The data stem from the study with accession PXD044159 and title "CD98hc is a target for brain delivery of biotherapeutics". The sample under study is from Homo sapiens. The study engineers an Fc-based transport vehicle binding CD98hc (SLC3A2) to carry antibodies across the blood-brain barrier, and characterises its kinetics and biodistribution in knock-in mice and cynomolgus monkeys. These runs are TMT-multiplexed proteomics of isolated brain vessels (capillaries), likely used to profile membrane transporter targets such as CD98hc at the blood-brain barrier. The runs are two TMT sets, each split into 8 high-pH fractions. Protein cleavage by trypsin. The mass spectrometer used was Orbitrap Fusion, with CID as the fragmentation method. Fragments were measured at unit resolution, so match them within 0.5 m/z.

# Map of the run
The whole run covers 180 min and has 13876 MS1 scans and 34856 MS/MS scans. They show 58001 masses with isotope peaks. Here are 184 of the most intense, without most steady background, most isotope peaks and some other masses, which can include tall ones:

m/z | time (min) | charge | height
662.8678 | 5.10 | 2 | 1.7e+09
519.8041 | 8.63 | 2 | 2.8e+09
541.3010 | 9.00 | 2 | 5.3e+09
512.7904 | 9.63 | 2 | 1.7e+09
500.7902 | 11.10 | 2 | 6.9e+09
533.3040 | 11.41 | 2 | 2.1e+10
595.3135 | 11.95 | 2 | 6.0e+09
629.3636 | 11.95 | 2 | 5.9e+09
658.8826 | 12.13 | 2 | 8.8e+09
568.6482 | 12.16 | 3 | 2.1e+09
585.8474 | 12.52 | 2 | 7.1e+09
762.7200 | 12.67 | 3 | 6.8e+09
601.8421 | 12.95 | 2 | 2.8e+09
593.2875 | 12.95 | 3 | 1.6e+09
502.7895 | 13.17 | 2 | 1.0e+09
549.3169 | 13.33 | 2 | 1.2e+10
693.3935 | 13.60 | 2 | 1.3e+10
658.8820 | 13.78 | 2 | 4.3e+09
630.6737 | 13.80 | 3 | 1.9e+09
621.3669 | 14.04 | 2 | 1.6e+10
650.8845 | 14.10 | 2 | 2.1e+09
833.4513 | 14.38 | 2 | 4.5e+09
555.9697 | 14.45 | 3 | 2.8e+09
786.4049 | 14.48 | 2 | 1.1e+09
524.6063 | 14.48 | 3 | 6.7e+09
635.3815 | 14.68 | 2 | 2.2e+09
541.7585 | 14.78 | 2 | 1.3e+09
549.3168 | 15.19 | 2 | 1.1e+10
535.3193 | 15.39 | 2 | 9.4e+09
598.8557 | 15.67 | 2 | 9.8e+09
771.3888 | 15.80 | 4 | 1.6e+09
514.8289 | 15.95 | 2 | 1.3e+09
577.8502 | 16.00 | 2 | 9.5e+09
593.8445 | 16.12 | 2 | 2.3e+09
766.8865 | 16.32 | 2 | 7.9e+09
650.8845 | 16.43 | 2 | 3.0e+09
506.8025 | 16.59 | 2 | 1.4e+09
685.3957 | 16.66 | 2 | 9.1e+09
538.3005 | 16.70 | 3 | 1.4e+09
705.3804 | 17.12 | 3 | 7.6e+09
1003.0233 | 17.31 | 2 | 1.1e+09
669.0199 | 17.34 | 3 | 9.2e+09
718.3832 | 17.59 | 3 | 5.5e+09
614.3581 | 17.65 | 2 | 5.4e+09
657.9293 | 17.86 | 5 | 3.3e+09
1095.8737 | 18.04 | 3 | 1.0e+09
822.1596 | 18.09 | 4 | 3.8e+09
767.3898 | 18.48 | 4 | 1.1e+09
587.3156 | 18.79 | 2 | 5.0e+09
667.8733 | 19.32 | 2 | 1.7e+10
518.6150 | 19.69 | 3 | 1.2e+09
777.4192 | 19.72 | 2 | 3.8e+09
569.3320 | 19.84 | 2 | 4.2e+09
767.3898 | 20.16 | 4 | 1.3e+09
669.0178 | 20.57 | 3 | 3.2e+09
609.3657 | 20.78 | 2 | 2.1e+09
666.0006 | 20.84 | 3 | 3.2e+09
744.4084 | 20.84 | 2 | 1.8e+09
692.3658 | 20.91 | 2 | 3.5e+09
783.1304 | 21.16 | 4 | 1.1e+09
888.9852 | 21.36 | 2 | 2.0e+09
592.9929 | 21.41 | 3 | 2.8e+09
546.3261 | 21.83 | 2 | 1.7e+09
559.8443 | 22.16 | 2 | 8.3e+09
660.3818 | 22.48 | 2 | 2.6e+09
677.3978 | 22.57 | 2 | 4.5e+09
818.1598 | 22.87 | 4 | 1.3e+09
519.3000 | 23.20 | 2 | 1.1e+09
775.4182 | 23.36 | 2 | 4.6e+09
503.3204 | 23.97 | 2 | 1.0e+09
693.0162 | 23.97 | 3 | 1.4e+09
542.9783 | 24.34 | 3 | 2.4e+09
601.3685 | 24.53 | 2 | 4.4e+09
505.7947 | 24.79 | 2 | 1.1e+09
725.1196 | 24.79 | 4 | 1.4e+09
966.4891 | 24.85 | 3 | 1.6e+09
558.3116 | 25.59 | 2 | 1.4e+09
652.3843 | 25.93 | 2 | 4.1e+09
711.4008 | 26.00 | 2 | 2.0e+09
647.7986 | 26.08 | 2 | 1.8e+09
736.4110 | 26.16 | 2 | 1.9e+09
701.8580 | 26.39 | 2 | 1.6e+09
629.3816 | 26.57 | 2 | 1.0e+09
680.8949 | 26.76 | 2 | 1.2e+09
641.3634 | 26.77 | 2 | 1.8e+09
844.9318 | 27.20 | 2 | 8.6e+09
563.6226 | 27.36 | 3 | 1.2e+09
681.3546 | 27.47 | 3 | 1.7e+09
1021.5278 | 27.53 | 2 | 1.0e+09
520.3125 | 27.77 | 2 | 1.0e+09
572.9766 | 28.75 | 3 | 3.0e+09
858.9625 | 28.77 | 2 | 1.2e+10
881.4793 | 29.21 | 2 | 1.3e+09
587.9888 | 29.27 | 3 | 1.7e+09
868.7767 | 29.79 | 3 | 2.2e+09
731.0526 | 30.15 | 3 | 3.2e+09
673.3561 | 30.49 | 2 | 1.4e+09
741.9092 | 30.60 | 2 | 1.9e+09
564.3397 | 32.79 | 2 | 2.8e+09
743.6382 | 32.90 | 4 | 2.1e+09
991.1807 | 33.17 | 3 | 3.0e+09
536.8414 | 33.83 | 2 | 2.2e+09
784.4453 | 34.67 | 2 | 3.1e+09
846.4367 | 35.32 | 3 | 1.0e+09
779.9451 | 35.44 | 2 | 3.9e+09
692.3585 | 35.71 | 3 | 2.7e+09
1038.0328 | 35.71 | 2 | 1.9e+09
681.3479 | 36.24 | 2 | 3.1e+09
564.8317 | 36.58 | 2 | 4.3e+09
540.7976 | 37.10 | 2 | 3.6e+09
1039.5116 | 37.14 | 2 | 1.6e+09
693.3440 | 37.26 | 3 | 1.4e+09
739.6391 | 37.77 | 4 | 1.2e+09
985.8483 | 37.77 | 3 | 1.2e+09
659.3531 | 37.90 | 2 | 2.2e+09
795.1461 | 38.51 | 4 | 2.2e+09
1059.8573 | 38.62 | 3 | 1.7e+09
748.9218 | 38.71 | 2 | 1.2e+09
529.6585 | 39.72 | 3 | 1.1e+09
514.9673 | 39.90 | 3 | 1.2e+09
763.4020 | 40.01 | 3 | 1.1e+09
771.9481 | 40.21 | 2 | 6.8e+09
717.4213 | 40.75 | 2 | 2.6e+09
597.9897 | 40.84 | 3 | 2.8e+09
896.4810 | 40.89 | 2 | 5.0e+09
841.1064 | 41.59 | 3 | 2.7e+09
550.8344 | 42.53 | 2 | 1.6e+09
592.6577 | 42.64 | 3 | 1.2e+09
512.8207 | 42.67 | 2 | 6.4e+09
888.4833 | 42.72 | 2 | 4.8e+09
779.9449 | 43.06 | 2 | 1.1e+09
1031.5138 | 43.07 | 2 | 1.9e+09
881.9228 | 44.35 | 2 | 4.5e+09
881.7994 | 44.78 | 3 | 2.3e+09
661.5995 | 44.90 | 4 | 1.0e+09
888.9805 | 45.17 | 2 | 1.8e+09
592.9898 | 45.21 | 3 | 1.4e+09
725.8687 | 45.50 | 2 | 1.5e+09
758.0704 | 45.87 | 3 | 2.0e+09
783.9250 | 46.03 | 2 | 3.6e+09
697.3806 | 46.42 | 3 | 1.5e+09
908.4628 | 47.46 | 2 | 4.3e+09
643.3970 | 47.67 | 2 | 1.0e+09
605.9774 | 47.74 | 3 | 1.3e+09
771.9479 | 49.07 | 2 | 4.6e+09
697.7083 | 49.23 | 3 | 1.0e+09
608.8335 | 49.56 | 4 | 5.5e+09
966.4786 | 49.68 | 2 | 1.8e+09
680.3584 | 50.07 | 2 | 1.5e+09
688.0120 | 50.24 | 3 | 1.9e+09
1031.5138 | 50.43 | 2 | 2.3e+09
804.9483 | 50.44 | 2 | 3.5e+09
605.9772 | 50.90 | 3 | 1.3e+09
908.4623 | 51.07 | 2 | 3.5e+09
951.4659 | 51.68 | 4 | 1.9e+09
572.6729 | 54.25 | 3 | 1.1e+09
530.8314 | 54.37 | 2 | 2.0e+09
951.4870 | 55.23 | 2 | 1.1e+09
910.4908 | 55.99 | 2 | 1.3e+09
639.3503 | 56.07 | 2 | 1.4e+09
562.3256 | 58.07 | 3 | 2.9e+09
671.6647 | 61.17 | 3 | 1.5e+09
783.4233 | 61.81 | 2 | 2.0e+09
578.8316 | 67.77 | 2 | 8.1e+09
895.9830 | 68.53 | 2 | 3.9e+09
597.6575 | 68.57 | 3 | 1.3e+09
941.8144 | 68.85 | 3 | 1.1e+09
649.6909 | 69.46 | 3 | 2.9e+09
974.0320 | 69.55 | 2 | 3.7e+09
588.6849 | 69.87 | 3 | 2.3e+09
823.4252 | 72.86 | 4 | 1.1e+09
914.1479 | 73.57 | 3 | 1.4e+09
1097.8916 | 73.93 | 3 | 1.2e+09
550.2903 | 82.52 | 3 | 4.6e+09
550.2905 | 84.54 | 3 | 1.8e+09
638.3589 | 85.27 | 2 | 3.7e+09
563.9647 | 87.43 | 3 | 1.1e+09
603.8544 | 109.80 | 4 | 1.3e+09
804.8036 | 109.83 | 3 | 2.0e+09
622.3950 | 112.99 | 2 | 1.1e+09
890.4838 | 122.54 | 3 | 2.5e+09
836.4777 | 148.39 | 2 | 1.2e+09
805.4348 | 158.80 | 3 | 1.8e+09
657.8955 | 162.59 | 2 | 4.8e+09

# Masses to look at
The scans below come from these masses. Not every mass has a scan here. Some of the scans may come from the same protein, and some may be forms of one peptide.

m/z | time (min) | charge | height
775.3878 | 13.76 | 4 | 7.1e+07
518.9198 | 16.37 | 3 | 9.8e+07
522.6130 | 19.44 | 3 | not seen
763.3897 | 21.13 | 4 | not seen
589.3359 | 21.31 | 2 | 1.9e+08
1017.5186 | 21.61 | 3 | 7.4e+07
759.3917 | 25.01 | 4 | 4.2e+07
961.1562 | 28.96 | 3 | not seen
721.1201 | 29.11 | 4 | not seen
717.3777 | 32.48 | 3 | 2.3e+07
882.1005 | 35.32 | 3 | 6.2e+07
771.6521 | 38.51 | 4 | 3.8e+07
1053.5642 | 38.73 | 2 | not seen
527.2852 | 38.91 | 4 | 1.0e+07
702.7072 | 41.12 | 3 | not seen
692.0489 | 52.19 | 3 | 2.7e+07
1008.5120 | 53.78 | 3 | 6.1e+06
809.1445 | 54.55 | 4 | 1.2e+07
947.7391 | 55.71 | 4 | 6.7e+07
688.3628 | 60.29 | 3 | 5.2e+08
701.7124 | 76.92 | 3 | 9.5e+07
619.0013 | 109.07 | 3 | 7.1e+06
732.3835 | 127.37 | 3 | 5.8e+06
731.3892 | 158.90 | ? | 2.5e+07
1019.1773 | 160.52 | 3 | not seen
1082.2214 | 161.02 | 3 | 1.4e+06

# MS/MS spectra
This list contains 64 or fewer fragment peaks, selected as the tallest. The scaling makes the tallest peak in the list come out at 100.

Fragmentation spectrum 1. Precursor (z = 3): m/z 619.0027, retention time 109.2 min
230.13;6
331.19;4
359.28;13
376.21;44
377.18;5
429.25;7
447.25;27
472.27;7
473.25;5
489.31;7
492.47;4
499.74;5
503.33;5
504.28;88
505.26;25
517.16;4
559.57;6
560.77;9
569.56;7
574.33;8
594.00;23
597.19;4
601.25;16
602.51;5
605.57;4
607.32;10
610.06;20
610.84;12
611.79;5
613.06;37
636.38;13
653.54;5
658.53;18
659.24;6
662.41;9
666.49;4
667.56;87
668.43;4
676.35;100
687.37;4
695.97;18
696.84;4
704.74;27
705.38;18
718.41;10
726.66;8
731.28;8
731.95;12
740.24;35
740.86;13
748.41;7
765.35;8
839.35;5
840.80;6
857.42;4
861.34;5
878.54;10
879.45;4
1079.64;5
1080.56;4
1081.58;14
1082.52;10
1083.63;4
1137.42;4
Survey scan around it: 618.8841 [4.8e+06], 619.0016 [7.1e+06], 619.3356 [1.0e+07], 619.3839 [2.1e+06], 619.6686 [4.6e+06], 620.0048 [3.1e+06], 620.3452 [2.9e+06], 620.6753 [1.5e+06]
Fragment matches: 676.35 [b12^2], 504.28 [y3], 667.56 [b12-H2O^2], 376.21 [y1], 613.06 [precursor-H2O^3], 740.24 [b14^2], 447.25 [y2], 704.74 [b13^2], 505.26 [y3 isotope], 695.97 [b13-H2O^2], 359.28 [y1-NH3], 718.41 [y5], 731.28 [b14-H2O^2], 429.25 [y2-H2O], 377.18 [y1 isotope], 1137.42 [b10]
Suggested sequence: DREGFFTNGLTLGAK(tmt) (possible)
From: Profilin-2 (PFN2, P35080), if the peptide is right

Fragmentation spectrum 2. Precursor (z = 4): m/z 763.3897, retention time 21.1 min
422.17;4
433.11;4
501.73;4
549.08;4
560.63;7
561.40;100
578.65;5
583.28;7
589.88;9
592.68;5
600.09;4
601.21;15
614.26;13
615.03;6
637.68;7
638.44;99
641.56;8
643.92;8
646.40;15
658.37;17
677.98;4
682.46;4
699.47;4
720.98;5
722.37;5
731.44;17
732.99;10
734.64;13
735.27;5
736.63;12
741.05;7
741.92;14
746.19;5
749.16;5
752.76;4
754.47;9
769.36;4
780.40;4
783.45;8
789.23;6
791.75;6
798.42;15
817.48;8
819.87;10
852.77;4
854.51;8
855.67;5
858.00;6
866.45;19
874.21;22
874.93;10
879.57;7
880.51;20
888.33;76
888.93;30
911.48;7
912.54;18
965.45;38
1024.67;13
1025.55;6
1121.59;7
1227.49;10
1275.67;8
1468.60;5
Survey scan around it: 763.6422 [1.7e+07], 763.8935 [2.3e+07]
Fragment matches: 561.40 [y10^2], 638.44 [y12^2], 888.33 [b17^2], 965.45 [b19^2], 912.54 [y18^2], 658.37 [y5], 798.42 [b24^3], 601.21 [y4], 614.26 [b11^2], 1024.67 [y9], 1227.49 [b11], 732.99 [b22^3], 819.87 [b16^2], 589.88 [y11^2], 817.48 [b25^3], 854.51 [y7], 1275.67 [y12], 1121.59 [y10], 583.28 [y4-H2O], 911.48 [y8], 1025.55 [y9 isotope], 1468.60 [b14], 855.67 [y7 isotope], 699.47 [b13^2], 501.73 [b8^2], 433.11 [y2]
Suggested sequence: (tmt)-GDRGENGSPGAP(ox)GAP(ox)GHPGPP(ox)GPVGPAGK(tmt) (likely)
From: Collagen alpha-1(III) chain (COL3A1, P02461), if the peptide is right

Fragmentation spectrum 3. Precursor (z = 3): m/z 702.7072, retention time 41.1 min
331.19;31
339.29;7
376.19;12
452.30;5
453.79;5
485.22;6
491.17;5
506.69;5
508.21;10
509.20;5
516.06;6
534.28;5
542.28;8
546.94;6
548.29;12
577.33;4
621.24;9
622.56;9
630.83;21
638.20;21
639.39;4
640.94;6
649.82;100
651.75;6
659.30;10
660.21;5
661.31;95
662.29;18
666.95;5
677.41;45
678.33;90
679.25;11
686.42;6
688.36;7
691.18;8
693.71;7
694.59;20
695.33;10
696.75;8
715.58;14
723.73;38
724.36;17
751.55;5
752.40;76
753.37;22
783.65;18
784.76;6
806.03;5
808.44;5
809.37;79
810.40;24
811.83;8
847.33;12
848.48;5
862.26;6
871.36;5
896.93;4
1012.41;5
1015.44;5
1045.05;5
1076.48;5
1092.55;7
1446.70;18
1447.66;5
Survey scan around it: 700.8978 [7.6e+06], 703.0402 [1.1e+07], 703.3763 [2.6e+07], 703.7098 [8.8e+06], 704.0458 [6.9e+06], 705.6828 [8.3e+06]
Fragment matches: 649.82 [y11^2], 661.31 [y4], 678.33 [y12^2], 809.37 [b7], 752.40 [b6], 723.73 [b14^2], 331.19 [y4^2], 810.40 [b7 isotope], 753.37 [b6 isotope], 630.83 [b12^2], 662.29 [y4 isotope], 724.36 [a6], 376.19 [y1], 548.29 [y3], 659.30 [b13^2], 621.24 [b5-H2O], 542.28 [b4], 696.75 [precursor-H2O^3], 811.83 [y15^2], 485.22 [b3], 808.44 [b16^2], 1076.48 [b10], 1012.41 [y8-H2O], 491.17 [y2]
Suggested sequence: (tmt)-GPTGPIGPP(ox)GP(ox)AGQP(ox)GDK(tmt) (unlikely); or (tmt)-GPTGPIGP(ox)P(ox)GPAGQP(ox)GDK(tmt) (unlikely)
From: Collagen alpha-1(III) chain (COL3A1, P02461), if the peptide is right

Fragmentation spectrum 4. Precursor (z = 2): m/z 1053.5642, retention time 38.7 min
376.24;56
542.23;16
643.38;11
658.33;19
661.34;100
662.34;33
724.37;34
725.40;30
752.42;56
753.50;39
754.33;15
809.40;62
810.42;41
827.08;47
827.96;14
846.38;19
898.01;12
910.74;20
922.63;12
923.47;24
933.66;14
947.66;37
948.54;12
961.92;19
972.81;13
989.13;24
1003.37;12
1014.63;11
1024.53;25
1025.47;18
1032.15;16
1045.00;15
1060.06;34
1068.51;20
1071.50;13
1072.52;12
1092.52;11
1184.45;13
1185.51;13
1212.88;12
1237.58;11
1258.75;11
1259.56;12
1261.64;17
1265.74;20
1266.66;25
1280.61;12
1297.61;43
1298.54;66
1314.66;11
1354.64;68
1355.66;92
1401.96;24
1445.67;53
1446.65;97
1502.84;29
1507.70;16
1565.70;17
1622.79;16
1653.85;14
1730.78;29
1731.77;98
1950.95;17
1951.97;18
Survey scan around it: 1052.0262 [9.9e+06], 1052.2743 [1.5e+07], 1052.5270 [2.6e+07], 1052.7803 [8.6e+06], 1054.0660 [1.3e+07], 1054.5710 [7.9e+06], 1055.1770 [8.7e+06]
Fragment matches: 661.34 [y4], 1354.64 [y12], 809.40 [b7], 752.42 [b6], 376.24 [y1], 1445.67 [b14], 1297.61 [y11], 810.42 [b7 isotope], 724.37 [a6], 662.34 [y4 isotope], 1730.78 [b17], 910.74 [y17^2], 846.38 [y6], 542.23 [b4], 1071.50 [y9], 1184.45 [y10], 922.63 [b8], 1280.61 [y11-NH3], 1092.52 [b10], 1014.63 [y8], 643.38 [y4-H2O]
Suggested sequence: (tmt)-GPTGPIGP(ox)P(ox)GPAGQP(ox)GDK(tmt) (likely)
From: Collagen alpha-1(III) chain (COL3A1, P02461), if the peptide is right

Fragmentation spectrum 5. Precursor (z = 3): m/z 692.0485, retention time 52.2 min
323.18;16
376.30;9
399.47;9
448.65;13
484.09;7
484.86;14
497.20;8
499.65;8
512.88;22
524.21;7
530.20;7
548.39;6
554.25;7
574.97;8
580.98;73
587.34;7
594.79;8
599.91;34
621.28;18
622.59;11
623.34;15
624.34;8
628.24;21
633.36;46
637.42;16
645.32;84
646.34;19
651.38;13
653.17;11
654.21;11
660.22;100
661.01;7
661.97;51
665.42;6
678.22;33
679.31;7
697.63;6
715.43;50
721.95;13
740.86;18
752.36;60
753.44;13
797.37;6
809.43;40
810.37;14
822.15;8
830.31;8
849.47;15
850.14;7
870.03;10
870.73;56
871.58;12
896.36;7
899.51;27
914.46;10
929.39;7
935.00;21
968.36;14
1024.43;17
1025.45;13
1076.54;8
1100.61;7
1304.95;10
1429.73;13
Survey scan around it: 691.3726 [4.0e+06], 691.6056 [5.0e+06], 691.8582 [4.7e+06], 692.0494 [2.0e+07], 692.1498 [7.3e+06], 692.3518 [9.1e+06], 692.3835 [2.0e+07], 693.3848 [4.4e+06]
Fragment matches: 645.32 [y4], 752.36 [b6], 661.97 [y12^2], 715.43 [b14^2], 633.36 [y11^2], 809.43 [b7], 628.24 [y4-NH3], 646.34 [y4 isotope], 621.28 [b5-H2O], 323.18 [y4^2], 623.34 [b12^2], 810.37 [b7 isotope], 753.44 [b6 isotope], 1429.73 [b14], 651.38 [b13^2], 376.30 [y1], 1076.54 [b10], 830.31 [y6], 499.65 [y8^2], 587.34 [b11^2], 524.21 [b4-H2O], 850.14 [b17^2], 548.39 [y3]
Suggested sequence: (tmt)-GPTGPIGPP(ox)GPAGQPGDK(tmt) (unlikely)
From: Collagen alpha-1(III) chain (COL3A1, P02461), if the peptide is right

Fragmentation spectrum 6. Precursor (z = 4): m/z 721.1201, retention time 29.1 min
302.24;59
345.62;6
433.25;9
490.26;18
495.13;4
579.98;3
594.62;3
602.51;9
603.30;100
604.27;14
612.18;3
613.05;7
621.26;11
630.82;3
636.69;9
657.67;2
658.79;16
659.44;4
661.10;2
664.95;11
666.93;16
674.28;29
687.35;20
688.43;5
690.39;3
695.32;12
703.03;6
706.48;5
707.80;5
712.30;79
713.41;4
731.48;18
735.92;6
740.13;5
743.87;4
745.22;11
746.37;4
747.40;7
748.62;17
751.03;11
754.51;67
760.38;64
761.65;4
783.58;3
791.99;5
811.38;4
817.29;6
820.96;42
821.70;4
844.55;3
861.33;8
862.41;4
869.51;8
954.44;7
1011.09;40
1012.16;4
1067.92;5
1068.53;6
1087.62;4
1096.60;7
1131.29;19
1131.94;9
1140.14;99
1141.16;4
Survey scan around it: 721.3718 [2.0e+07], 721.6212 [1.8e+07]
Fragment matches: 603.30 [y4], 1140.14 [b23^2], 754.51 [y14^2], 302.24 [y4^2], 820.96 [b16^2], 1011.09 [b20^2], 687.35 [b13^2], 1131.29 [b23-H2O^2], 490.26 [y3], 658.79 [b12^2], 604.27 [y4 isotope], 621.26 [y11^2], 433.25 [y2], 861.33 [y7], 869.51 [b17^2], 1096.60 [b22^2], 747.40 [y6], 954.44 [b19^2], 735.92 [b14^2], 706.48 [y13^2], 862.41 [y7 isotope], 690.39 [y5]
Suggested sequence: (tmt)-GEPGPQGHAGAQGPP(ox)GPP(ox)GINGSP(ox)GGK(tmt) (likely)
From: Collagen alpha-1(III) chain (COL3A1, P02461), if the peptide is right

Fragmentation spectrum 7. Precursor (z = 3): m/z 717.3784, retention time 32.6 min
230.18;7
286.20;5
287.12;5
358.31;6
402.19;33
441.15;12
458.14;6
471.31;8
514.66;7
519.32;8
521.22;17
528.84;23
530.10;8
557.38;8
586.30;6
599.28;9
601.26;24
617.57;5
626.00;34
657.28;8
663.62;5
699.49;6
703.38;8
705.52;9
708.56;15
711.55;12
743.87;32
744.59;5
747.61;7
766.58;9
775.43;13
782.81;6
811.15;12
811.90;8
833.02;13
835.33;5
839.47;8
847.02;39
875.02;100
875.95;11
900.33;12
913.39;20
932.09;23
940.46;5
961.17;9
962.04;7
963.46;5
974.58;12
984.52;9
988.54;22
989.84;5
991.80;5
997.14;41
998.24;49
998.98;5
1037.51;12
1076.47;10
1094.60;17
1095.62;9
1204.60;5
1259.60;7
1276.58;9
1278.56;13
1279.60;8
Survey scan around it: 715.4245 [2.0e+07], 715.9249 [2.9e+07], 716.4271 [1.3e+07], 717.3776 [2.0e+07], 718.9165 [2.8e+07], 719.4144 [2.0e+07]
Fragment matches: 875.02 [y19^2], 847.02 [b17^2], 626.00 [y13^2], 402.19 [b2], 601.26 [b5], 932.09 [b19^2], 528.84 [b9^2], 988.54 [b20^2], 1094.60 [y12], 775.43 [y16^2], 900.33 [b8], 811.15 [y17^2 or b16^2], 1037.51 [y11], 441.15 [y4-NH3], 711.55 [precursor-H2O^3], 766.58 [y16-H2O^2], 1095.62 [y12 isotope], 657.28 [y7], 839.47 [y18^2], 519.32 [y11^2], 557.38 [b10^2], 530.10 [b4], 747.61 [b14^2], 782.81 [b15^2], 586.30 [y6], 458.14 [y4], 940.46 [y10], 287.12 [b1]
Suggested sequence: (tmt)-GDAGAP(ox)GERGPP(ox)GLAGAP(ox)GLR (likely)
From: Collagen alpha-1(III) chain (COL3A1, P02461), if the peptide is right

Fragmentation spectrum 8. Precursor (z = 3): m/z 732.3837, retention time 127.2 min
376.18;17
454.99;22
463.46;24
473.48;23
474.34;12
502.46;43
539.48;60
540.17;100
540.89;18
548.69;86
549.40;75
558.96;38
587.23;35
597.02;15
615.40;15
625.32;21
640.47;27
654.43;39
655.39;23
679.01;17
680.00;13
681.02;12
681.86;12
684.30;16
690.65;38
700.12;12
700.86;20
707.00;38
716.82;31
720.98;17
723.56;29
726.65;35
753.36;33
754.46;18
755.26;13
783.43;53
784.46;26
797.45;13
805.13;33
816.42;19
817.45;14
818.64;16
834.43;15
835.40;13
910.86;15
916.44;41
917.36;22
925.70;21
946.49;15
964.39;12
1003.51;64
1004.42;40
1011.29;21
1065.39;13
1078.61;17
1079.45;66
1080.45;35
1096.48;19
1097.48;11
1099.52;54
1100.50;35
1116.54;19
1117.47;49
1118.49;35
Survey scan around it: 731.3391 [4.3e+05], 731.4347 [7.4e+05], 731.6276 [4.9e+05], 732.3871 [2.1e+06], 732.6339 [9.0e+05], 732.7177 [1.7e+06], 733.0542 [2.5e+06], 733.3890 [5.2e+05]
Fragment matches: 540.17 [y8^2], 1079.45 [y8], 1003.51 [b7], 783.43 [b5], 916.44 [y7], 1004.42 [b7 isotope], 654.43 [y5], 558.96 [b8^2], 707.00 [y11^2], 726.65 [precursor-H2O^3], 587.23 [b3], 1080.45 [y8 isotope], 805.13 [y13^2], 753.36 [y6], 640.47 [b9^2], 784.46 [b5 isotope], 917.36 [y7 isotope], 1011.29 [b15^2], 625.32 [y10^2], 1116.54 [b8], 754.46 [y6 isotope], 684.30 [b4], 597.02 [y9^2], 946.49 [b6]
Suggested sequence: (tmt)-IEDPVYGIYYVDHINR (confident)
From: Membrane-associated guanylate kinase, WW and PDZ domain-containing protein 1 (MAGI1, Q96QZ7)

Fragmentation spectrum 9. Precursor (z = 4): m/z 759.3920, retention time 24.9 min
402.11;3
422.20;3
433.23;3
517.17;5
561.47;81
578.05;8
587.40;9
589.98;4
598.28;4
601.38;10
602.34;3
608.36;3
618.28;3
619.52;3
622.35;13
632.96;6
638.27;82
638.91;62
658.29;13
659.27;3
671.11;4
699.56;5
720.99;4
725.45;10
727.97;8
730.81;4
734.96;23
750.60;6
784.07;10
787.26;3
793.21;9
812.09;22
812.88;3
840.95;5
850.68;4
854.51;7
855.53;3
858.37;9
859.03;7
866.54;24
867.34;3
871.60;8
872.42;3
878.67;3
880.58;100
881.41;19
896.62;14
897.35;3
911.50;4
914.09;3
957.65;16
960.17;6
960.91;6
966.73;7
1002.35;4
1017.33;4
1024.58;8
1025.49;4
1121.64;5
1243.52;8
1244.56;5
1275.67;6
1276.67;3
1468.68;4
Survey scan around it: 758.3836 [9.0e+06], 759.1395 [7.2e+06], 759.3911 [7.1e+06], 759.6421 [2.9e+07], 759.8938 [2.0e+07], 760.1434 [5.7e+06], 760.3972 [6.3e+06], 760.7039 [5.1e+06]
Fragment matches: 880.58 [b17^2], 561.47 [y10^2], 638.91 [b19^3], 734.96 [b14^2], 812.09 [b16^2 or b25^3], 957.65 [b19^2], 896.62 [y18^2], 622.35 [b11^2], 658.29 [y5], 601.38 [y4], 784.07 [y15^2], 793.21 [b24^3], 858.37 [b6], 1243.52 [b11], 1024.58 [y9], 854.51 [y7], 1275.67 [y12], 1121.64 [y10], 1244.56 [b11 isotope], 589.98 [y11^2], 1025.49 [y9 isotope], 1002.35 [b8], 1468.68 [b14], 911.50 [y8], 433.23 [y2], 897.35 [b7-H2O], 855.53 [y7 isotope], 402.11 [b2], 659.27 [y5 isotope], 1276.67 [y12 isotope], 602.34 [y4 isotope]
Suggested sequence: (tmt)-GDRGENGSP(ox)GAPGAPGHPGPP(ox)GPVGPAGK(tmt) (probable)
From: Collagen alpha-1(III) chain (COL3A1, P02461)

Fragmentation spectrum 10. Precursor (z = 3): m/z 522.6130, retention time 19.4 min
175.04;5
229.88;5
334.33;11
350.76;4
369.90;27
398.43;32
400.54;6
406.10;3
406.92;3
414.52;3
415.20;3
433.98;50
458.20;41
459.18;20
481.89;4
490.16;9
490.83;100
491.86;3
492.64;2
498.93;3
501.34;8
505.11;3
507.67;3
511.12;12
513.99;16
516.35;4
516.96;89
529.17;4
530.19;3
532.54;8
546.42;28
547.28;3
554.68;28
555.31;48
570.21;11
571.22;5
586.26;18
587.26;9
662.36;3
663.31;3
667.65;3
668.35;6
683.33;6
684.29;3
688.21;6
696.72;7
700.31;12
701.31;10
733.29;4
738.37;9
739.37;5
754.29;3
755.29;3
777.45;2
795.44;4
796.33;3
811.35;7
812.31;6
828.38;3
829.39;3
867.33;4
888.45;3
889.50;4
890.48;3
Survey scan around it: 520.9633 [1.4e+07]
Fragment matches: 490.83 [b9^2], 433.98 [b8^2], 458.20 [y4], 398.43 [b7^2], 554.68 [b11^2], 369.90 [b6^2], 586.26 [y6], 700.31 [y7], 570.21 [b4], 334.33 [b5^2], 587.26 [y6 isotope], 738.37 [b6], 571.22 [b4 isotope], 739.37 [b6 isotope], 175.04 [y1], 350.76 [y7^2], 795.44 [b7], 529.17 [y5], 828.38 [y9]
Suggested sequence: (tmt)-GP(ox)P(ox)GPAGANGAP(ox)GLR (likely)
From: Collagen alpha-1(III) chain (COL3A1, P02461), if the peptide is right

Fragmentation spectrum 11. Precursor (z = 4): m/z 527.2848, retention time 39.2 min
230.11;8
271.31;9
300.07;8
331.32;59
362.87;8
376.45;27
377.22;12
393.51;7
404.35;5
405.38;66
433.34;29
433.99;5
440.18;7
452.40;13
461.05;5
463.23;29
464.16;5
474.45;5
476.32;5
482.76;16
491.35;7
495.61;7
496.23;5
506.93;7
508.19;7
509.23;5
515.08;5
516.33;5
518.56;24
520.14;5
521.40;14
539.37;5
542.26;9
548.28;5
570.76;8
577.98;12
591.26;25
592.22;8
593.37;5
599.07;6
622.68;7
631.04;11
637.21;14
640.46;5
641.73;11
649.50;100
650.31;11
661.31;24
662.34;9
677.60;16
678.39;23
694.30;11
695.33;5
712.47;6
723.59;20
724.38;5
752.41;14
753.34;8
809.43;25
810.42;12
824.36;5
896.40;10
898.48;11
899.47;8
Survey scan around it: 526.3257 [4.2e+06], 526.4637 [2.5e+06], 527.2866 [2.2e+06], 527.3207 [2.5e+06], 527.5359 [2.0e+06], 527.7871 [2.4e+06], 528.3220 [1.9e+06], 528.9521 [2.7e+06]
Fragment matches: 649.50 [y11^2], 405.38 [b7^2], 331.32 [y4^2], 809.43 [b7], 518.56 [b9^2], 661.31 [y4], 723.59 [b14^2], 752.41 [b6], 810.42 [b7 isotope], 631.04 [b12^2], 662.34 [y4 isotope], 542.26 [b4], 753.34 [b6 isotope], 491.35 [y2], 548.28 [y3]
Suggested sequence: (tmt)-GPTGPIGP(ox)P(ox)GPAGQP(ox)GDK(tmt) (unlikely); or (tmt)-GPTGPIGPP(ox)GP(ox)AGQP(ox)GDK(tmt) (unlikely)
From: Collagen alpha-1(III) chain (COL3A1, P02461), if the peptide is right

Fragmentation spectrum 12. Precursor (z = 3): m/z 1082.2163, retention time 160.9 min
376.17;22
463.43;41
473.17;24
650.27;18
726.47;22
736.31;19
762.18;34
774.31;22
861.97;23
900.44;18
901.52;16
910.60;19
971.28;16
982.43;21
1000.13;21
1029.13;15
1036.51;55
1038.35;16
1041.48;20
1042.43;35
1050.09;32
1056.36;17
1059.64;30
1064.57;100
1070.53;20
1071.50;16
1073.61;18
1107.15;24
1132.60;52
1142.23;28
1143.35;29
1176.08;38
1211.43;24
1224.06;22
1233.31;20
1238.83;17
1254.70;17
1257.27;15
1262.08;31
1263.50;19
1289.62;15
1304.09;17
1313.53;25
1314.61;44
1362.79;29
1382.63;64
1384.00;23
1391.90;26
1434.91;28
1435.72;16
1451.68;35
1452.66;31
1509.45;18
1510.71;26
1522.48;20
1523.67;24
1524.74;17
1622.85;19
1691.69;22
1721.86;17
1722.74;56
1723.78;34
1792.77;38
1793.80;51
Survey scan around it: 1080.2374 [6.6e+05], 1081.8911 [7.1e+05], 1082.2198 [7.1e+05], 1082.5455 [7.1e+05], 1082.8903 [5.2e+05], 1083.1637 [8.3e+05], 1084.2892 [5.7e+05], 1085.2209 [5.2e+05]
Fragment matches: 1722.74 [b12], 1793.80 [b13], 1314.61 [b8], 463.43 [y2], 1451.68 [y12], 762.18 [y13^2], 1723.78 [b12 isotope], 1452.66 [y12 isotope], 1391.90 [b23^2], 1510.71 [b10], 1211.43 [b19^2], 861.97 [b12^2], 726.47 [y12^2], 376.17 [y1], 736.31 [y5], 910.60 [y7], 900.44 [a5], 1056.36 [b6], 1038.35 [b6-H2O], 1289.62 [b21-H2O^2]
Suggested sequence: (tmt)-YSFWDQQ(deam)EPVIVAPEVDTSSSSVSK(tmt) (possible); or (tmt)-YSFWDQQEPVIVAPEVDTSSSSVSK(tmt) at M+1 (unlikely); or (tmt)-YSFWDQ(deam)QEPVIVAPEVDTSSSSVSK(tmt) (unlikely)
From: Kinesin-like protein KIF13B (KIF13B, Q9NQT8)

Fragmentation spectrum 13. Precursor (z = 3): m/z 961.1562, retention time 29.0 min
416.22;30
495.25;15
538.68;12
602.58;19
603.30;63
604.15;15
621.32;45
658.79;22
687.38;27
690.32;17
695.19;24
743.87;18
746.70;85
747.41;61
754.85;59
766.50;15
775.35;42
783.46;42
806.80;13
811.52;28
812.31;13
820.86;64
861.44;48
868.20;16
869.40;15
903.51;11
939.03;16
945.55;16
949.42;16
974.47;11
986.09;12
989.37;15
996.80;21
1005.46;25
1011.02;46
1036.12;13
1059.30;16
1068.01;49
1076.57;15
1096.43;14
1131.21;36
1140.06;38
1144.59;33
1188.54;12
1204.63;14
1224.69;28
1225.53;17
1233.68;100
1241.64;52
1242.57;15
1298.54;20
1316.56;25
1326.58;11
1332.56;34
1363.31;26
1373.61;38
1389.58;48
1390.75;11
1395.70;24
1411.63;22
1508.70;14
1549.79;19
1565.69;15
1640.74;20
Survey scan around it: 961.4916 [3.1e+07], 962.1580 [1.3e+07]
Fragment matches: 1233.68 [y25^2], 746.70 [y14^2], 820.86 [b16^2], 603.30 [y4], 747.41 [y6], 1241.64 [y11], 1068.01 [b21^2], 861.44 [y7], 1389.58 [b13], 1011.02 [b20^2], 621.32 [y11^2], 775.35 [y15^2], 783.46 [b15-H2O^2 or a6], 1140.06 [b23^2], 1131.21 [b23-H2O^2], 1332.56 [b12], 1144.59 [y10], 416.22 [b2], 811.52 [b6], 1224.69 [y25-H2O^2 or y11-NH3], 1005.46 [b8], 695.19 [b13^2], 1395.70 [y13], 1640.74 [b16], 1298.54 [y12 or y26^2], 1549.79 [y15], 743.87 [b14^2], 690.32 [y5], 939.03 [y19^2], 945.55 [b19-H2O^2], 766.50 [y15-H2O^2 or y23^3], 604.15 [y4 isotope], 1076.57 [b9], 1242.57 [y11 isotope], 1096.43 [b22^2], 1204.63 [b11], 1036.12 [y21^2], 538.68 [b9^2], 974.47 [y8], 903.51 [y18^2], 1390.75 [b13 isotope]
Suggested sequence: (tmt)-GEP(ox)GPQGHAGAQGPPGPP(ox)GINGSP(ox)GGK(tmt) (likely)
From: Collagen alpha-1(III) chain (COL3A1, P02461), if the peptide is right

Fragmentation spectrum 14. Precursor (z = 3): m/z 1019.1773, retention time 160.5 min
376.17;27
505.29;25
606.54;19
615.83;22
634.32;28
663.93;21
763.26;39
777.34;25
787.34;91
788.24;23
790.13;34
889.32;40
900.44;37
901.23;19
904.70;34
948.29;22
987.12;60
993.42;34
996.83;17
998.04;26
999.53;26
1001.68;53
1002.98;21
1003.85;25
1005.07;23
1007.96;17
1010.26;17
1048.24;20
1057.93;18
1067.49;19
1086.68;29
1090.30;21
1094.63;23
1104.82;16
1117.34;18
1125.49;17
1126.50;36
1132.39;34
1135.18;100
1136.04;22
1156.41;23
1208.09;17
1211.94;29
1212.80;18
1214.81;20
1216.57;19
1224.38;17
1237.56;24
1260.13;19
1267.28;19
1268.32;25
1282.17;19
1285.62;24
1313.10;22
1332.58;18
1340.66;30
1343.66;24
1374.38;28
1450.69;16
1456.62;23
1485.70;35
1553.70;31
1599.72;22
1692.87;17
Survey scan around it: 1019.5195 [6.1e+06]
Fragment matches: 1135.18 [y17^2], 787.34 [b6], 763.26 [y4], 900.44 [y5], 1485.70 [y10], 1340.66 [b22^2], 1086.68 [y16^2], 1211.94 [b20^2], 634.32 [y3], 376.17 [y1], 505.29 [y2], 1285.62 [y8], 1343.66 [b11], 1456.62 [b12], 1156.41 [y7], 788.24 [b6 isotope], 1599.72 [y11], 1267.28 [b21-H2O^2], 1125.49 [b9-H2O]
Suggested sequence: (tmt)-ALGSNDPMQSILNSLEQQHEEEK(tmt) (probable)
From: Kinesin-like protein KIF13B (KIF13B, Q9NQT8)

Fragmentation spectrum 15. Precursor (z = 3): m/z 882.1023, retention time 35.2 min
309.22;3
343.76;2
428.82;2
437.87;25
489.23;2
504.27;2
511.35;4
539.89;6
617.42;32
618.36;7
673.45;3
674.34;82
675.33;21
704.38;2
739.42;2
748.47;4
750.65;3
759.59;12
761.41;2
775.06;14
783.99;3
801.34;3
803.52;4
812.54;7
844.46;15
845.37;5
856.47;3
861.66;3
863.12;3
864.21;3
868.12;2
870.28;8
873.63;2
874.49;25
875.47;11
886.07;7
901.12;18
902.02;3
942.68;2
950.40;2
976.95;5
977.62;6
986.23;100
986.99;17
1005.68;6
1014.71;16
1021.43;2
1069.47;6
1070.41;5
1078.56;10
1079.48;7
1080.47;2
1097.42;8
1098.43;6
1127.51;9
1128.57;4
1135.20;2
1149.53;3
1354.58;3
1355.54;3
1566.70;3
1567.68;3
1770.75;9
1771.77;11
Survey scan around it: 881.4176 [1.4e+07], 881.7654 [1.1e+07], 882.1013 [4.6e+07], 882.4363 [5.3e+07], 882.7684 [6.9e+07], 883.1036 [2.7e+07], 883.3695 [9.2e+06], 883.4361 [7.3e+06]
Fragment matches: 986.23 [y19^2], 674.34 [b5], 617.42 [y4], 437.87 [y7^2], 874.49 [y7], 675.33 [b5 isotope], 901.12 [y17^2], 1014.71 [b20^2], 844.46 [b7 or y16^2], 775.06 [b15-H2O^2], 759.59 [y14^2], 1771.77 [b17 isotope], 875.47 [y7 isotope], 1078.56 [y9], 1127.51 [b10], 1770.75 [b17], 886.07 [b17^2], 812.54 [b16^2], 1079.48 [y9 isotope], 618.36 [y4 isotope], 539.89 [y9^2], 976.95 [y19-H2O^2], 1128.57 [b10 isotope], 803.52 [b16-H2O^2], 511.35 [y8^2], 748.47 [b14^2], 1566.70 [b15], 783.99 [b15^2], 1149.53 [y10], 309.22 [y4^2], 856.47 [y7-H2O], 1567.68 [b15 isotope], 504.27 [y3], 739.42 [b14-H2O^2], 489.23 [b3], 942.68 [b18^2], 761.41 [y6], 704.38 [y5], 1021.43 [y8], 1135.20 [b23^2]
Suggested sequence: (tmt)-GSDGQP(ox)GP(ox)P(ox)GPP(ox)GTAGFP(ox)GSP(ox)GAK(tmt) (likely)
From: Collagen alpha-1(III) chain (COL3A1, P02461), if the peptide is right

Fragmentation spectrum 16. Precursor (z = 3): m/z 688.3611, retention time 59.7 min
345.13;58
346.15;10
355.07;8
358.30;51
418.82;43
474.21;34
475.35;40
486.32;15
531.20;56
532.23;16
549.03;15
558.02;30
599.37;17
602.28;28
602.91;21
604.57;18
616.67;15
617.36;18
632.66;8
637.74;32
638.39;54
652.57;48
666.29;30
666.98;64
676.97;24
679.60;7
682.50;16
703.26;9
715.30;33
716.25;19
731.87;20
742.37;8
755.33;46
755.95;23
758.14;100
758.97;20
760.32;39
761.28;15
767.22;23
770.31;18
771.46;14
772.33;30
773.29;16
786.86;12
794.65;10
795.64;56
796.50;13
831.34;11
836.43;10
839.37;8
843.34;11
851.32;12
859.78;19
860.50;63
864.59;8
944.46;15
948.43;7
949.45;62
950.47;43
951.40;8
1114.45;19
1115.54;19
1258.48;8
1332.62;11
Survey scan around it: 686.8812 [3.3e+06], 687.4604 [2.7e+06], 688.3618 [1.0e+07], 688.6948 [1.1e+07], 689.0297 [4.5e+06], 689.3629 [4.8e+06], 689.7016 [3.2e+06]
Fragment matches: 758.14 [b15-H2O^2], 949.45 [b8], 345.13 [y3], 531.20 [y5], 795.64 [b16^2], 652.57 [b12^2], 755.33 [y16^2], 950.47 [b8 isotope], 760.32 [y8], 474.21 [y4], 558.02 [y12^2], 602.28 [y6], 767.22 [b15^2], 731.87 [b14^2], 859.78 [b17^2], 1114.45 [y12], 532.23 [y5 isotope], 682.50 [precursor-H2O^3], 616.67 [b11^2], 944.46 [y10], 761.28 [y8 isotope], 831.34 [y9], 836.43 [b7], 703.26 [y7], 742.37 [y8-H2O]
Suggested sequence: (tmt)-GPP(ox)GPQGLP(ox)GLAGTAGEP(ox)GR (likely)
From: Collagen alpha-1(III) chain (COL3A1, P02461), if the peptide is right

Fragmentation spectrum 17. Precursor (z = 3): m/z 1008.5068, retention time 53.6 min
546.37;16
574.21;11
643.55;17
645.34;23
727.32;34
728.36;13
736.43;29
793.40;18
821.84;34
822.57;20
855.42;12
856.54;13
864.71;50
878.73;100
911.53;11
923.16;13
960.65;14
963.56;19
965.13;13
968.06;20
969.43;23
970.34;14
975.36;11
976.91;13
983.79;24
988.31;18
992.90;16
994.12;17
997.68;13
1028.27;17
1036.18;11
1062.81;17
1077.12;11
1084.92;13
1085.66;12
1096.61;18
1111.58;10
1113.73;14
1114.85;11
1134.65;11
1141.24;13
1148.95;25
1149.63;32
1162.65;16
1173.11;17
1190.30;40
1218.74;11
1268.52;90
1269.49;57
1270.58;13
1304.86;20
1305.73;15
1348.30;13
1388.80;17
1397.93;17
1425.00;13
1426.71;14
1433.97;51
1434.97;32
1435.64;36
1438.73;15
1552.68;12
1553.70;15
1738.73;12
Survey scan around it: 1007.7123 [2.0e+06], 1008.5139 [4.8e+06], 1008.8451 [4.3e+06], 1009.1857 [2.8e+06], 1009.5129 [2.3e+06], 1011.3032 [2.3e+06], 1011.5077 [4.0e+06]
Fragment matches: 878.73 [b14^2], 1268.52 [y13], 1269.49 [y13 isotope], 1190.30 [y22^2], 727.32 [y7], 821.84 [b13^2], 736.43 [b11^2], 1148.95 [b20^2], 645.34 [b5], 969.43 [y10], 1304.86 [y25^2], 963.56 [b16^2], 793.40 [b12^2], 1028.27 [b17^2], 643.55 [b9^2], 1438.73 [y15], 1553.70 [y16 isotope], 1113.73 [b19^2], 970.34 [y10 isotope], 1084.92 [b18^2], 1348.30 [b24^2], 728.36 [y7 isotope], 1552.68 [y16], 855.42 [y9], 1738.73 [y18], 574.21 [b4]
Suggested sequence: (tmt)-GETGAP(ox)GLK(tmt)GENGLP(ox)GENGAP(ox)GPMGPR (unlikely)
From: Collagen alpha-1(III) chain (COL3A1, P02461), if the peptide is right

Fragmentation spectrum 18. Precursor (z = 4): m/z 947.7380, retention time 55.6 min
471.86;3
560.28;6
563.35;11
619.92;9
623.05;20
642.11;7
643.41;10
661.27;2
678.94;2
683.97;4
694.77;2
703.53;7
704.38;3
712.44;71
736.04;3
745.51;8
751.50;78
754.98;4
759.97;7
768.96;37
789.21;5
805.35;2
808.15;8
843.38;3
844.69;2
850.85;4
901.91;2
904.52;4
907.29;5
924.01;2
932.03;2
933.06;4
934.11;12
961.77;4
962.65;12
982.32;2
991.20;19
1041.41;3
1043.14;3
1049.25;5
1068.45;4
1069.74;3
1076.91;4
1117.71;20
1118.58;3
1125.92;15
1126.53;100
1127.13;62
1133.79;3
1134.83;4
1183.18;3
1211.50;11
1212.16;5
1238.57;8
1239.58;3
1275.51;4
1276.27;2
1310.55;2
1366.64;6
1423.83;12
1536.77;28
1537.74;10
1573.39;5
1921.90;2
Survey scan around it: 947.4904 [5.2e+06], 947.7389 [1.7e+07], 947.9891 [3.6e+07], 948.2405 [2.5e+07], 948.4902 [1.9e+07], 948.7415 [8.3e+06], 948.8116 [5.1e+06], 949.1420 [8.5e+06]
Fragment matches: 1126.53 [y19^2], 751.50 [y19^3], 712.44 [b13^2], 768.96 [b14^2], 1536.77 [b14], 1117.71 [y19-H2O^2], 991.20 [y16^2], 934.11 [y14^2], 1423.83 [b26^2 or b13], 962.65 [y15^2], 563.35 [b10^2], 1211.50 [y21^2], 1537.74 [b14 isotope], 643.41 [y4], 619.92 [b11^2], 745.51 [y19-H2O^3], 1238.57 [b11], 1366.64 [b12], 560.28 [b4], 1573.39 [b29^2], 789.21 [y20^3], 933.06 [b18^2], 961.77 [b19^2], 904.52 [b17^2], 1068.45 [b9], 1239.58 [b11 isotope], 471.86 [y7^2], 736.04 [y10^2], 1183.18 [y20^2], 843.38 [b7], 1041.41 [y17^2], 678.94 [y9^2], 924.01 [b18-H2O^2], 1921.90 [b19], 661.27 [y16^3]
Suggested sequence: (tmt)-GDTGP(ox)P(ox)GPQGLQGLP(ox)GTGGPP(ox)GENGK(tmt)P(ox)GEP(ox)GPK(tmt) (possible); or (tmt)-GDTGPP(ox)GP(ox)QGLQGLP(ox)GTGGPP(ox)GENGK(tmt)P(ox)GEP(ox)GPK(tmt) (unlikely)
From: Collagen alpha-1(III) chain (COL3A1, P02461), if the peptide is right

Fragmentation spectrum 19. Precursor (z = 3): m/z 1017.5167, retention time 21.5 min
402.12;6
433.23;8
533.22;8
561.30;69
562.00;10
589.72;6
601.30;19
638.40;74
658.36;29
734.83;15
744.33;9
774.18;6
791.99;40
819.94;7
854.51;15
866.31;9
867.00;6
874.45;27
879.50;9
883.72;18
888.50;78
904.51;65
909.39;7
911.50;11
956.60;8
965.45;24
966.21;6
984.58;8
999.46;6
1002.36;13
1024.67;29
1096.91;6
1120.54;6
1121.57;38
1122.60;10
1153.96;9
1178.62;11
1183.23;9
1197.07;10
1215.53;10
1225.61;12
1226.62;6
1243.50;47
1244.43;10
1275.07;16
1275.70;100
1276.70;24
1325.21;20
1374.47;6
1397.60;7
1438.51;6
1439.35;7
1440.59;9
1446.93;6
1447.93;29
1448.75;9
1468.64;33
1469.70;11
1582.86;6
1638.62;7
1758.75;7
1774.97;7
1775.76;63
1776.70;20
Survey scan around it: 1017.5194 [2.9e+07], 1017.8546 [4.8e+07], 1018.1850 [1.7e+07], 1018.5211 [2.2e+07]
Compared with scan 9, this peptide measures about 15.99 Da heavier. Shared peaks include that scan's y5, y7, y8, y9, y10, y10^2, y11^2 and y12. Moved by the same mass, divided by the ion's charge: that scan's b17^2 to 888.50, b19^2 to 965.45, y15^2 to 791.99, y18^2 to 904.51.
Fragment matches: 1275.70 [y12], 888.50 [b17^2], 638.40 [y12^2], 561.30 [y10^2], 904.51 [y18^2], 1775.76 [b17], 1243.50 [b11], 791.99 [y15^2], 1121.57 [y10], 1468.64 [b14], 1024.67 [y9], 658.36 [y5], 965.45 [b19^2], 1276.70 [y12 isotope], 1776.70 [b17 isotope], 1325.21 [y27^2], 601.30 [y4], 883.72 [y27^3], 854.51 [y7], 734.83 [b14^2], 1002.36 [b8], 1225.61 [b25^2 or b11-H2O], 1178.62 [y11], 911.50 [y8], 1122.60 [y10 isotope], 1215.53 [a11], 1244.43 [b11 isotope], 1197.07 [b24^2], 879.50 [b17-H2O^2], 1153.96 [y24^2], 744.33 [b5], 956.60 [b19-H2O^2], 433.23 [y2], 819.94 [b16^2], 1397.60 [b13], 1638.62 [b16], 1758.75 [b17-NH3], 1096.91 [y23^2], 1582.86 [y15], 402.12 [b2], 589.72 [y11^2]
Suggested sequence: (tmt)-GDRGENGSP(ox)GAPGAP(ox)GHPGPP(ox)GPVGPAGK(tmt) (likely)
From: Collagen alpha-1(III) chain (COL3A1, P02461), if the peptide is right

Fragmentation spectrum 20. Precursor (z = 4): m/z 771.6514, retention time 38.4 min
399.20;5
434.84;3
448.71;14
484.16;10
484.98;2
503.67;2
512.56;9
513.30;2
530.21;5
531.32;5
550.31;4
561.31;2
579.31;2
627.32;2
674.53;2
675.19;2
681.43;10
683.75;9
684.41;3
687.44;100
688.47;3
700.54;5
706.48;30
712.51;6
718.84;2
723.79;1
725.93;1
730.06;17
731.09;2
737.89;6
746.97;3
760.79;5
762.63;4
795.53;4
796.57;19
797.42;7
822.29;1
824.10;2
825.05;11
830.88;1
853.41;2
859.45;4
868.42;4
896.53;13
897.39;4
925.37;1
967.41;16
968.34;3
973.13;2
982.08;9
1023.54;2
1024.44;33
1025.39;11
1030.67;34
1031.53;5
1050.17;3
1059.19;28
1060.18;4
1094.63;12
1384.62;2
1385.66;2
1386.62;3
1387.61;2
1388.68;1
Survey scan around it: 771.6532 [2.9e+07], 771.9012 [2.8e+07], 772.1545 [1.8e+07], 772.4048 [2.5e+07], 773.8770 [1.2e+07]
Fragment matches: 687.44 [y20^3], 1030.67 [y20^2], 1024.44 [b10], 706.48 [y21^3], 1059.19 [y21^2], 796.57 [y14^2], 730.06 [y22^3], 967.41 [b9], 448.71 [b8^2], 896.53 [b8], 1094.63 [y22^2], 1025.39 [b10 isotope], 825.05 [y15^2], 484.16 [b9^2], 681.43 [y20-H2O^3], 683.75 [y11^2], 982.08 [y19^2], 737.89 [b16-H2O^2], 712.51 [y12^2], 530.21 [b4], 897.39 [b8 isotope], 795.53 [b17^2], 968.34 [b9 isotope], 1050.17 [y21-H2O^2], 746.97 [b16^2], 627.32 [b5]
Suggested sequence: (tmt)-GEGGPP(ox)GVAGPP(ox)GGSGPAGPP(ox)GPQGVK(tmt)GER (likely)
From: Collagen alpha-1(III) chain (COL3A1, P02461), if the peptide is right

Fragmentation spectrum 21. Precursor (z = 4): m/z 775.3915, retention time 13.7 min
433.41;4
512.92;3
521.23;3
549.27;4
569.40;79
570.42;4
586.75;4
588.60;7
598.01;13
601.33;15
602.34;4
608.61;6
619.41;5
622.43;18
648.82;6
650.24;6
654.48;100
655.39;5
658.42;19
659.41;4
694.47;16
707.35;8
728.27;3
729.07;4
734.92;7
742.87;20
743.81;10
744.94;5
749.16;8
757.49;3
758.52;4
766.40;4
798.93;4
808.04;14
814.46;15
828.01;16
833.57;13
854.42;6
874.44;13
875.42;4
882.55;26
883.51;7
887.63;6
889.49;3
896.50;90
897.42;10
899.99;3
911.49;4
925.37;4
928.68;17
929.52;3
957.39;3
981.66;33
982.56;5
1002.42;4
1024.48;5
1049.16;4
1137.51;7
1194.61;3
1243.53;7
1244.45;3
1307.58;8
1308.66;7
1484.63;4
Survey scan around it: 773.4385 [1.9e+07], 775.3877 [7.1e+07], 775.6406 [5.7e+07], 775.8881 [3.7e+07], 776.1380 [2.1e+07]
Against scan 9, this peptide measures about 64.00 Da heavier. The peaks in common include scan 9's b11, b11^2, y2, y4, y5, y7, y8 and y9. Shifted by that mass, divided by the ion's charge: that scan's b24^3 to 814.46, y18^2 to 928.68.
Fragment matches: 654.48 [y12^2], 896.50 [b17^2], 569.40 [y10^2], 981.66 [b19^2], 742.87 [b14^2], 658.42 [y5], 622.43 [b11^2], 928.68 [y18^2], 828.01 [b16^2], 601.33 [y4], 814.46 [b24^3], 808.04 [y15^2], 833.57 [b25^3], 598.01 [y11^2 or b17^3], 1307.58 [y12], 707.35 [b13^2], 1243.53 [b11], 1137.51 [y10], 1308.66 [y12 isotope], 854.42 [y7], 1024.48 [y9], 586.75 [b10^2], 1049.16 [y21^2], 911.49 [y8], 433.41 [y2], 1002.42 [b8], 659.41 [y5 isotope], 602.34 [y4 isotope], 1484.63 [b14], 1244.45 [b11 isotope], 757.49 [y6], 512.92 [y9^2], 1194.61 [y11]
Suggested sequence: (tmt)-GDRGENGSP(ox)GAP(ox)GAP(ox)GHP(ox)GP(ox)P(ox)GPVGPAGK(tmt) (likely)
From: Collagen alpha-1(III) chain (COL3A1, P02461), if the peptide is right

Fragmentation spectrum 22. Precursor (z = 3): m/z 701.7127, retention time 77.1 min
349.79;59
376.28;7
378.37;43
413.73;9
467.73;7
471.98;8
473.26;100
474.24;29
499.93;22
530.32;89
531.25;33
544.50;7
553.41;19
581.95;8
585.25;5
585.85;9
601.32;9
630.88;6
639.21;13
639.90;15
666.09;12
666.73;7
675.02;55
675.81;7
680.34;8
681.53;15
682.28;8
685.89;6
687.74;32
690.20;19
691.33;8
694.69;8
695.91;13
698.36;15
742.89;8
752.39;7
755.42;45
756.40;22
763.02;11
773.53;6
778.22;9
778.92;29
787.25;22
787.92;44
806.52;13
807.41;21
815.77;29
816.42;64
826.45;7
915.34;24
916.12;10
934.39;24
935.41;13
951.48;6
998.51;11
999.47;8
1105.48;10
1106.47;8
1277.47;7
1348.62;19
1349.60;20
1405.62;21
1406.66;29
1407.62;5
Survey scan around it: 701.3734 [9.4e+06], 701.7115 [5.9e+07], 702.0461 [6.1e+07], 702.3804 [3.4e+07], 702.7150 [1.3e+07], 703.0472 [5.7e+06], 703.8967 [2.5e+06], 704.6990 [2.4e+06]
Fragment matches: no ion series assigned
Suggested sequence: unknown

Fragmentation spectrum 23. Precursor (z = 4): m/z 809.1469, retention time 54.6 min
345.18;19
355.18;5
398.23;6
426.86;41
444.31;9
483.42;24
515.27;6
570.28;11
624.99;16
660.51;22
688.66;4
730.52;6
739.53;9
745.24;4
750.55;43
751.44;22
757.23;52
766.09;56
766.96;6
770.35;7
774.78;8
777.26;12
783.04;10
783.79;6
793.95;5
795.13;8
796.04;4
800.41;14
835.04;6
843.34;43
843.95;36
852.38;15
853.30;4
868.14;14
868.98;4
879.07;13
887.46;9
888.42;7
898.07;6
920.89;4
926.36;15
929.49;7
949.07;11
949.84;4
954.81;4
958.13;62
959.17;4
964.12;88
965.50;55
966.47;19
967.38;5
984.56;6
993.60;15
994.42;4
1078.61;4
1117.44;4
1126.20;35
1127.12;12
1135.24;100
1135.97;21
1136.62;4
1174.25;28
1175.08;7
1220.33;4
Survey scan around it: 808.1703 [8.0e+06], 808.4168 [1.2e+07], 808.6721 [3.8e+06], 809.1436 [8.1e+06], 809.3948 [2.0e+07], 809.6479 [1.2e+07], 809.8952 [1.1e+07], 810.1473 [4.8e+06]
Fragment matches: 1135.24 [y24^2], 958.13 [y20^2], 965.50 [b8], 757.23 [y24^3], 843.34 [y17^2], 750.55 [y15^2], 426.86 [b7^2], 1126.20 [y24-H2O^2], 1174.25 [b23^2], 483.42 [b8^2], 660.51 [b12^2], 966.47 [b8 isotope], 345.18 [y3], 624.99 [b11^2], 852.38 [b7], 993.60 [y21^2], 868.14 [b17^2], 879.07 [y18^2], 570.28 [b4], 949.07 [y20-H2O^2], 444.31 [y9^2], 887.46 [y9], 739.53 [b14^2], 929.49 [y19^2], 888.42 [y9 isotope], 515.27 [y5], 853.30 [b7 isotope]
Suggested sequence: (tmt)-GP(ox)P(ox)GPQGLP(ox)GLAGTAGEP(ox)GRDGNP(ox)GSDGLP(ox)GR (likely); or (tmt)-GPP(ox)GP(ox)QGLP(ox)GLAGTAGEP(ox)GRDGNP(ox)GSDGLP(ox)GR (unlikely)
From: Collagen alpha-1(III) chain (COL3A1, P02461), if the peptide is right

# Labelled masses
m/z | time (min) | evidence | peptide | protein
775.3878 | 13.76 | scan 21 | (tmt)-GDRGENGSP(ox)GAP(ox)GAP(ox)GHP(ox)GP(ox)P(ox)GPVGPAGK(tmt) (uncertain) | COL3A1, if the peptide is right
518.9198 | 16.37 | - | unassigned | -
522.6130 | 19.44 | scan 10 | (tmt)-GP(ox)P(ox)GPAGANGAP(ox)GLR (uncertain) | COL3A1, if the peptide is right
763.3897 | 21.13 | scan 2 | (tmt)-GDRGENGSPGAP(ox)GAP(ox)GHPGPP(ox)GPVGPAGK(tmt) (uncertain) | COL3A1, if the peptide is right
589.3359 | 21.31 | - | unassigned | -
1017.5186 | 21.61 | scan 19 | (tmt)-GDRGENGSP(ox)GAPGAP(ox)GHPGPP(ox)GPVGPAGK(tmt) (uncertain) | COL3A1, if the peptide is right
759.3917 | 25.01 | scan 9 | (tmt)-GDRGENGSP(ox)GAPGAPGHPGPP(ox)GPVGPAGK(tmt) | COL3A1
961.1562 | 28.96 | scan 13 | (tmt)-GEP(ox)GPQGHAGAQGPPGPP(ox)GINGSP(ox)GGK(tmt) (uncertain) | COL3A1, if the peptide is right
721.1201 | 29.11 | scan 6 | (tmt)-GEPGPQGHAGAQGPP(ox)GPP(ox)GINGSP(ox)GGK(tmt) (uncertain) | COL3A1, if the peptide is right
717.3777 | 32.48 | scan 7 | (tmt)-GDAGAP(ox)GERGPP(ox)GLAGAP(ox)GLR (uncertain) | COL3A1, if the peptide is right
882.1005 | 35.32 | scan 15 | (tmt)-GSDGQP(ox)GP(ox)P(ox)GPP(ox)GTAGFP(ox)GSP(ox)GAK(tmt) (uncertain) | COL3A1, if the peptide is right
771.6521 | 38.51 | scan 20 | (tmt)-GEGGPP(ox)GVAGPP(ox)GGSGPAGPP(ox)GPQGVK(tmt)GER (uncertain) | COL3A1, if the peptide is right
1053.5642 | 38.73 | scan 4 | (tmt)-GPTGPIGP(ox)P(ox)GPAGQP(ox)GDK(tmt) (uncertain) | COL3A1, if the peptide is right
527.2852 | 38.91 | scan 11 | (tmt)-GPTGPIGP(ox)P(ox)GPAGQP(ox)GDK(tmt) (only a guess) | COL3A1, if the peptide is right
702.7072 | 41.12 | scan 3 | (tmt)-GPTGPIGPP(ox)GP(ox)AGQP(ox)GDK(tmt) (only a guess) | COL3A1, if the peptide is right
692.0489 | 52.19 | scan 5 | (tmt)-GPTGPIGPP(ox)GPAGQPGDK(tmt) (only a guess) | COL3A1, if the peptide is right
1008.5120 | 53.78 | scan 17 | (tmt)-GETGAP(ox)GLK(tmt)GENGLP(ox)GENGAP(ox)GPMGPR (only a guess) | COL3A1, if the peptide is right
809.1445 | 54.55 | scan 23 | (tmt)-GP(ox)P(ox)GPQGLP(ox)GLAGTAGEP(ox)GRDGNP(ox)GSDGLP(ox)GR (uncertain) | COL3A1, if the peptide is right
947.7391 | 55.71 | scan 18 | (tmt)-GDTGP(ox)P(ox)GPQGLQGLP(ox)GTGGPP(ox)GENGK(tmt)P(ox)GEP(ox)GPK(tmt) (uncertain) | COL3A1, if the peptide is right
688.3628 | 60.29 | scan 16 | (tmt)-GPP(ox)GPQGLP(ox)GLAGTAGEP(ox)GR (uncertain) | COL3A1, if the peptide is right
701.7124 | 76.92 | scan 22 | unassigned | -
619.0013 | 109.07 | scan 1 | DREGFFTNGLTLGAK(tmt) (only a guess) | PFN2, if the peptide is right
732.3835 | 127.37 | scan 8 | (tmt)-IEDPVYGIYYVDHINR | MAGI1
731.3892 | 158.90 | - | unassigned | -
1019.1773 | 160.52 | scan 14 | (tmt)-ALGSNDPMQSILNSLEQQHEEEK(tmt) | KIF13B
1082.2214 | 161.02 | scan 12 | (tmt)-YSFWDQQ(deam)EPVIVAPEVDTSSSSVSK(tmt) (modification uncertain) | KIF13B

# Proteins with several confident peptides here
- Scans 12 and 14: 2 peptides of Kinesin-like protein KIF13B (KIF13B, Q9NQT8). These scans cover residues 600-622 and 892-916 of its 1826 residues.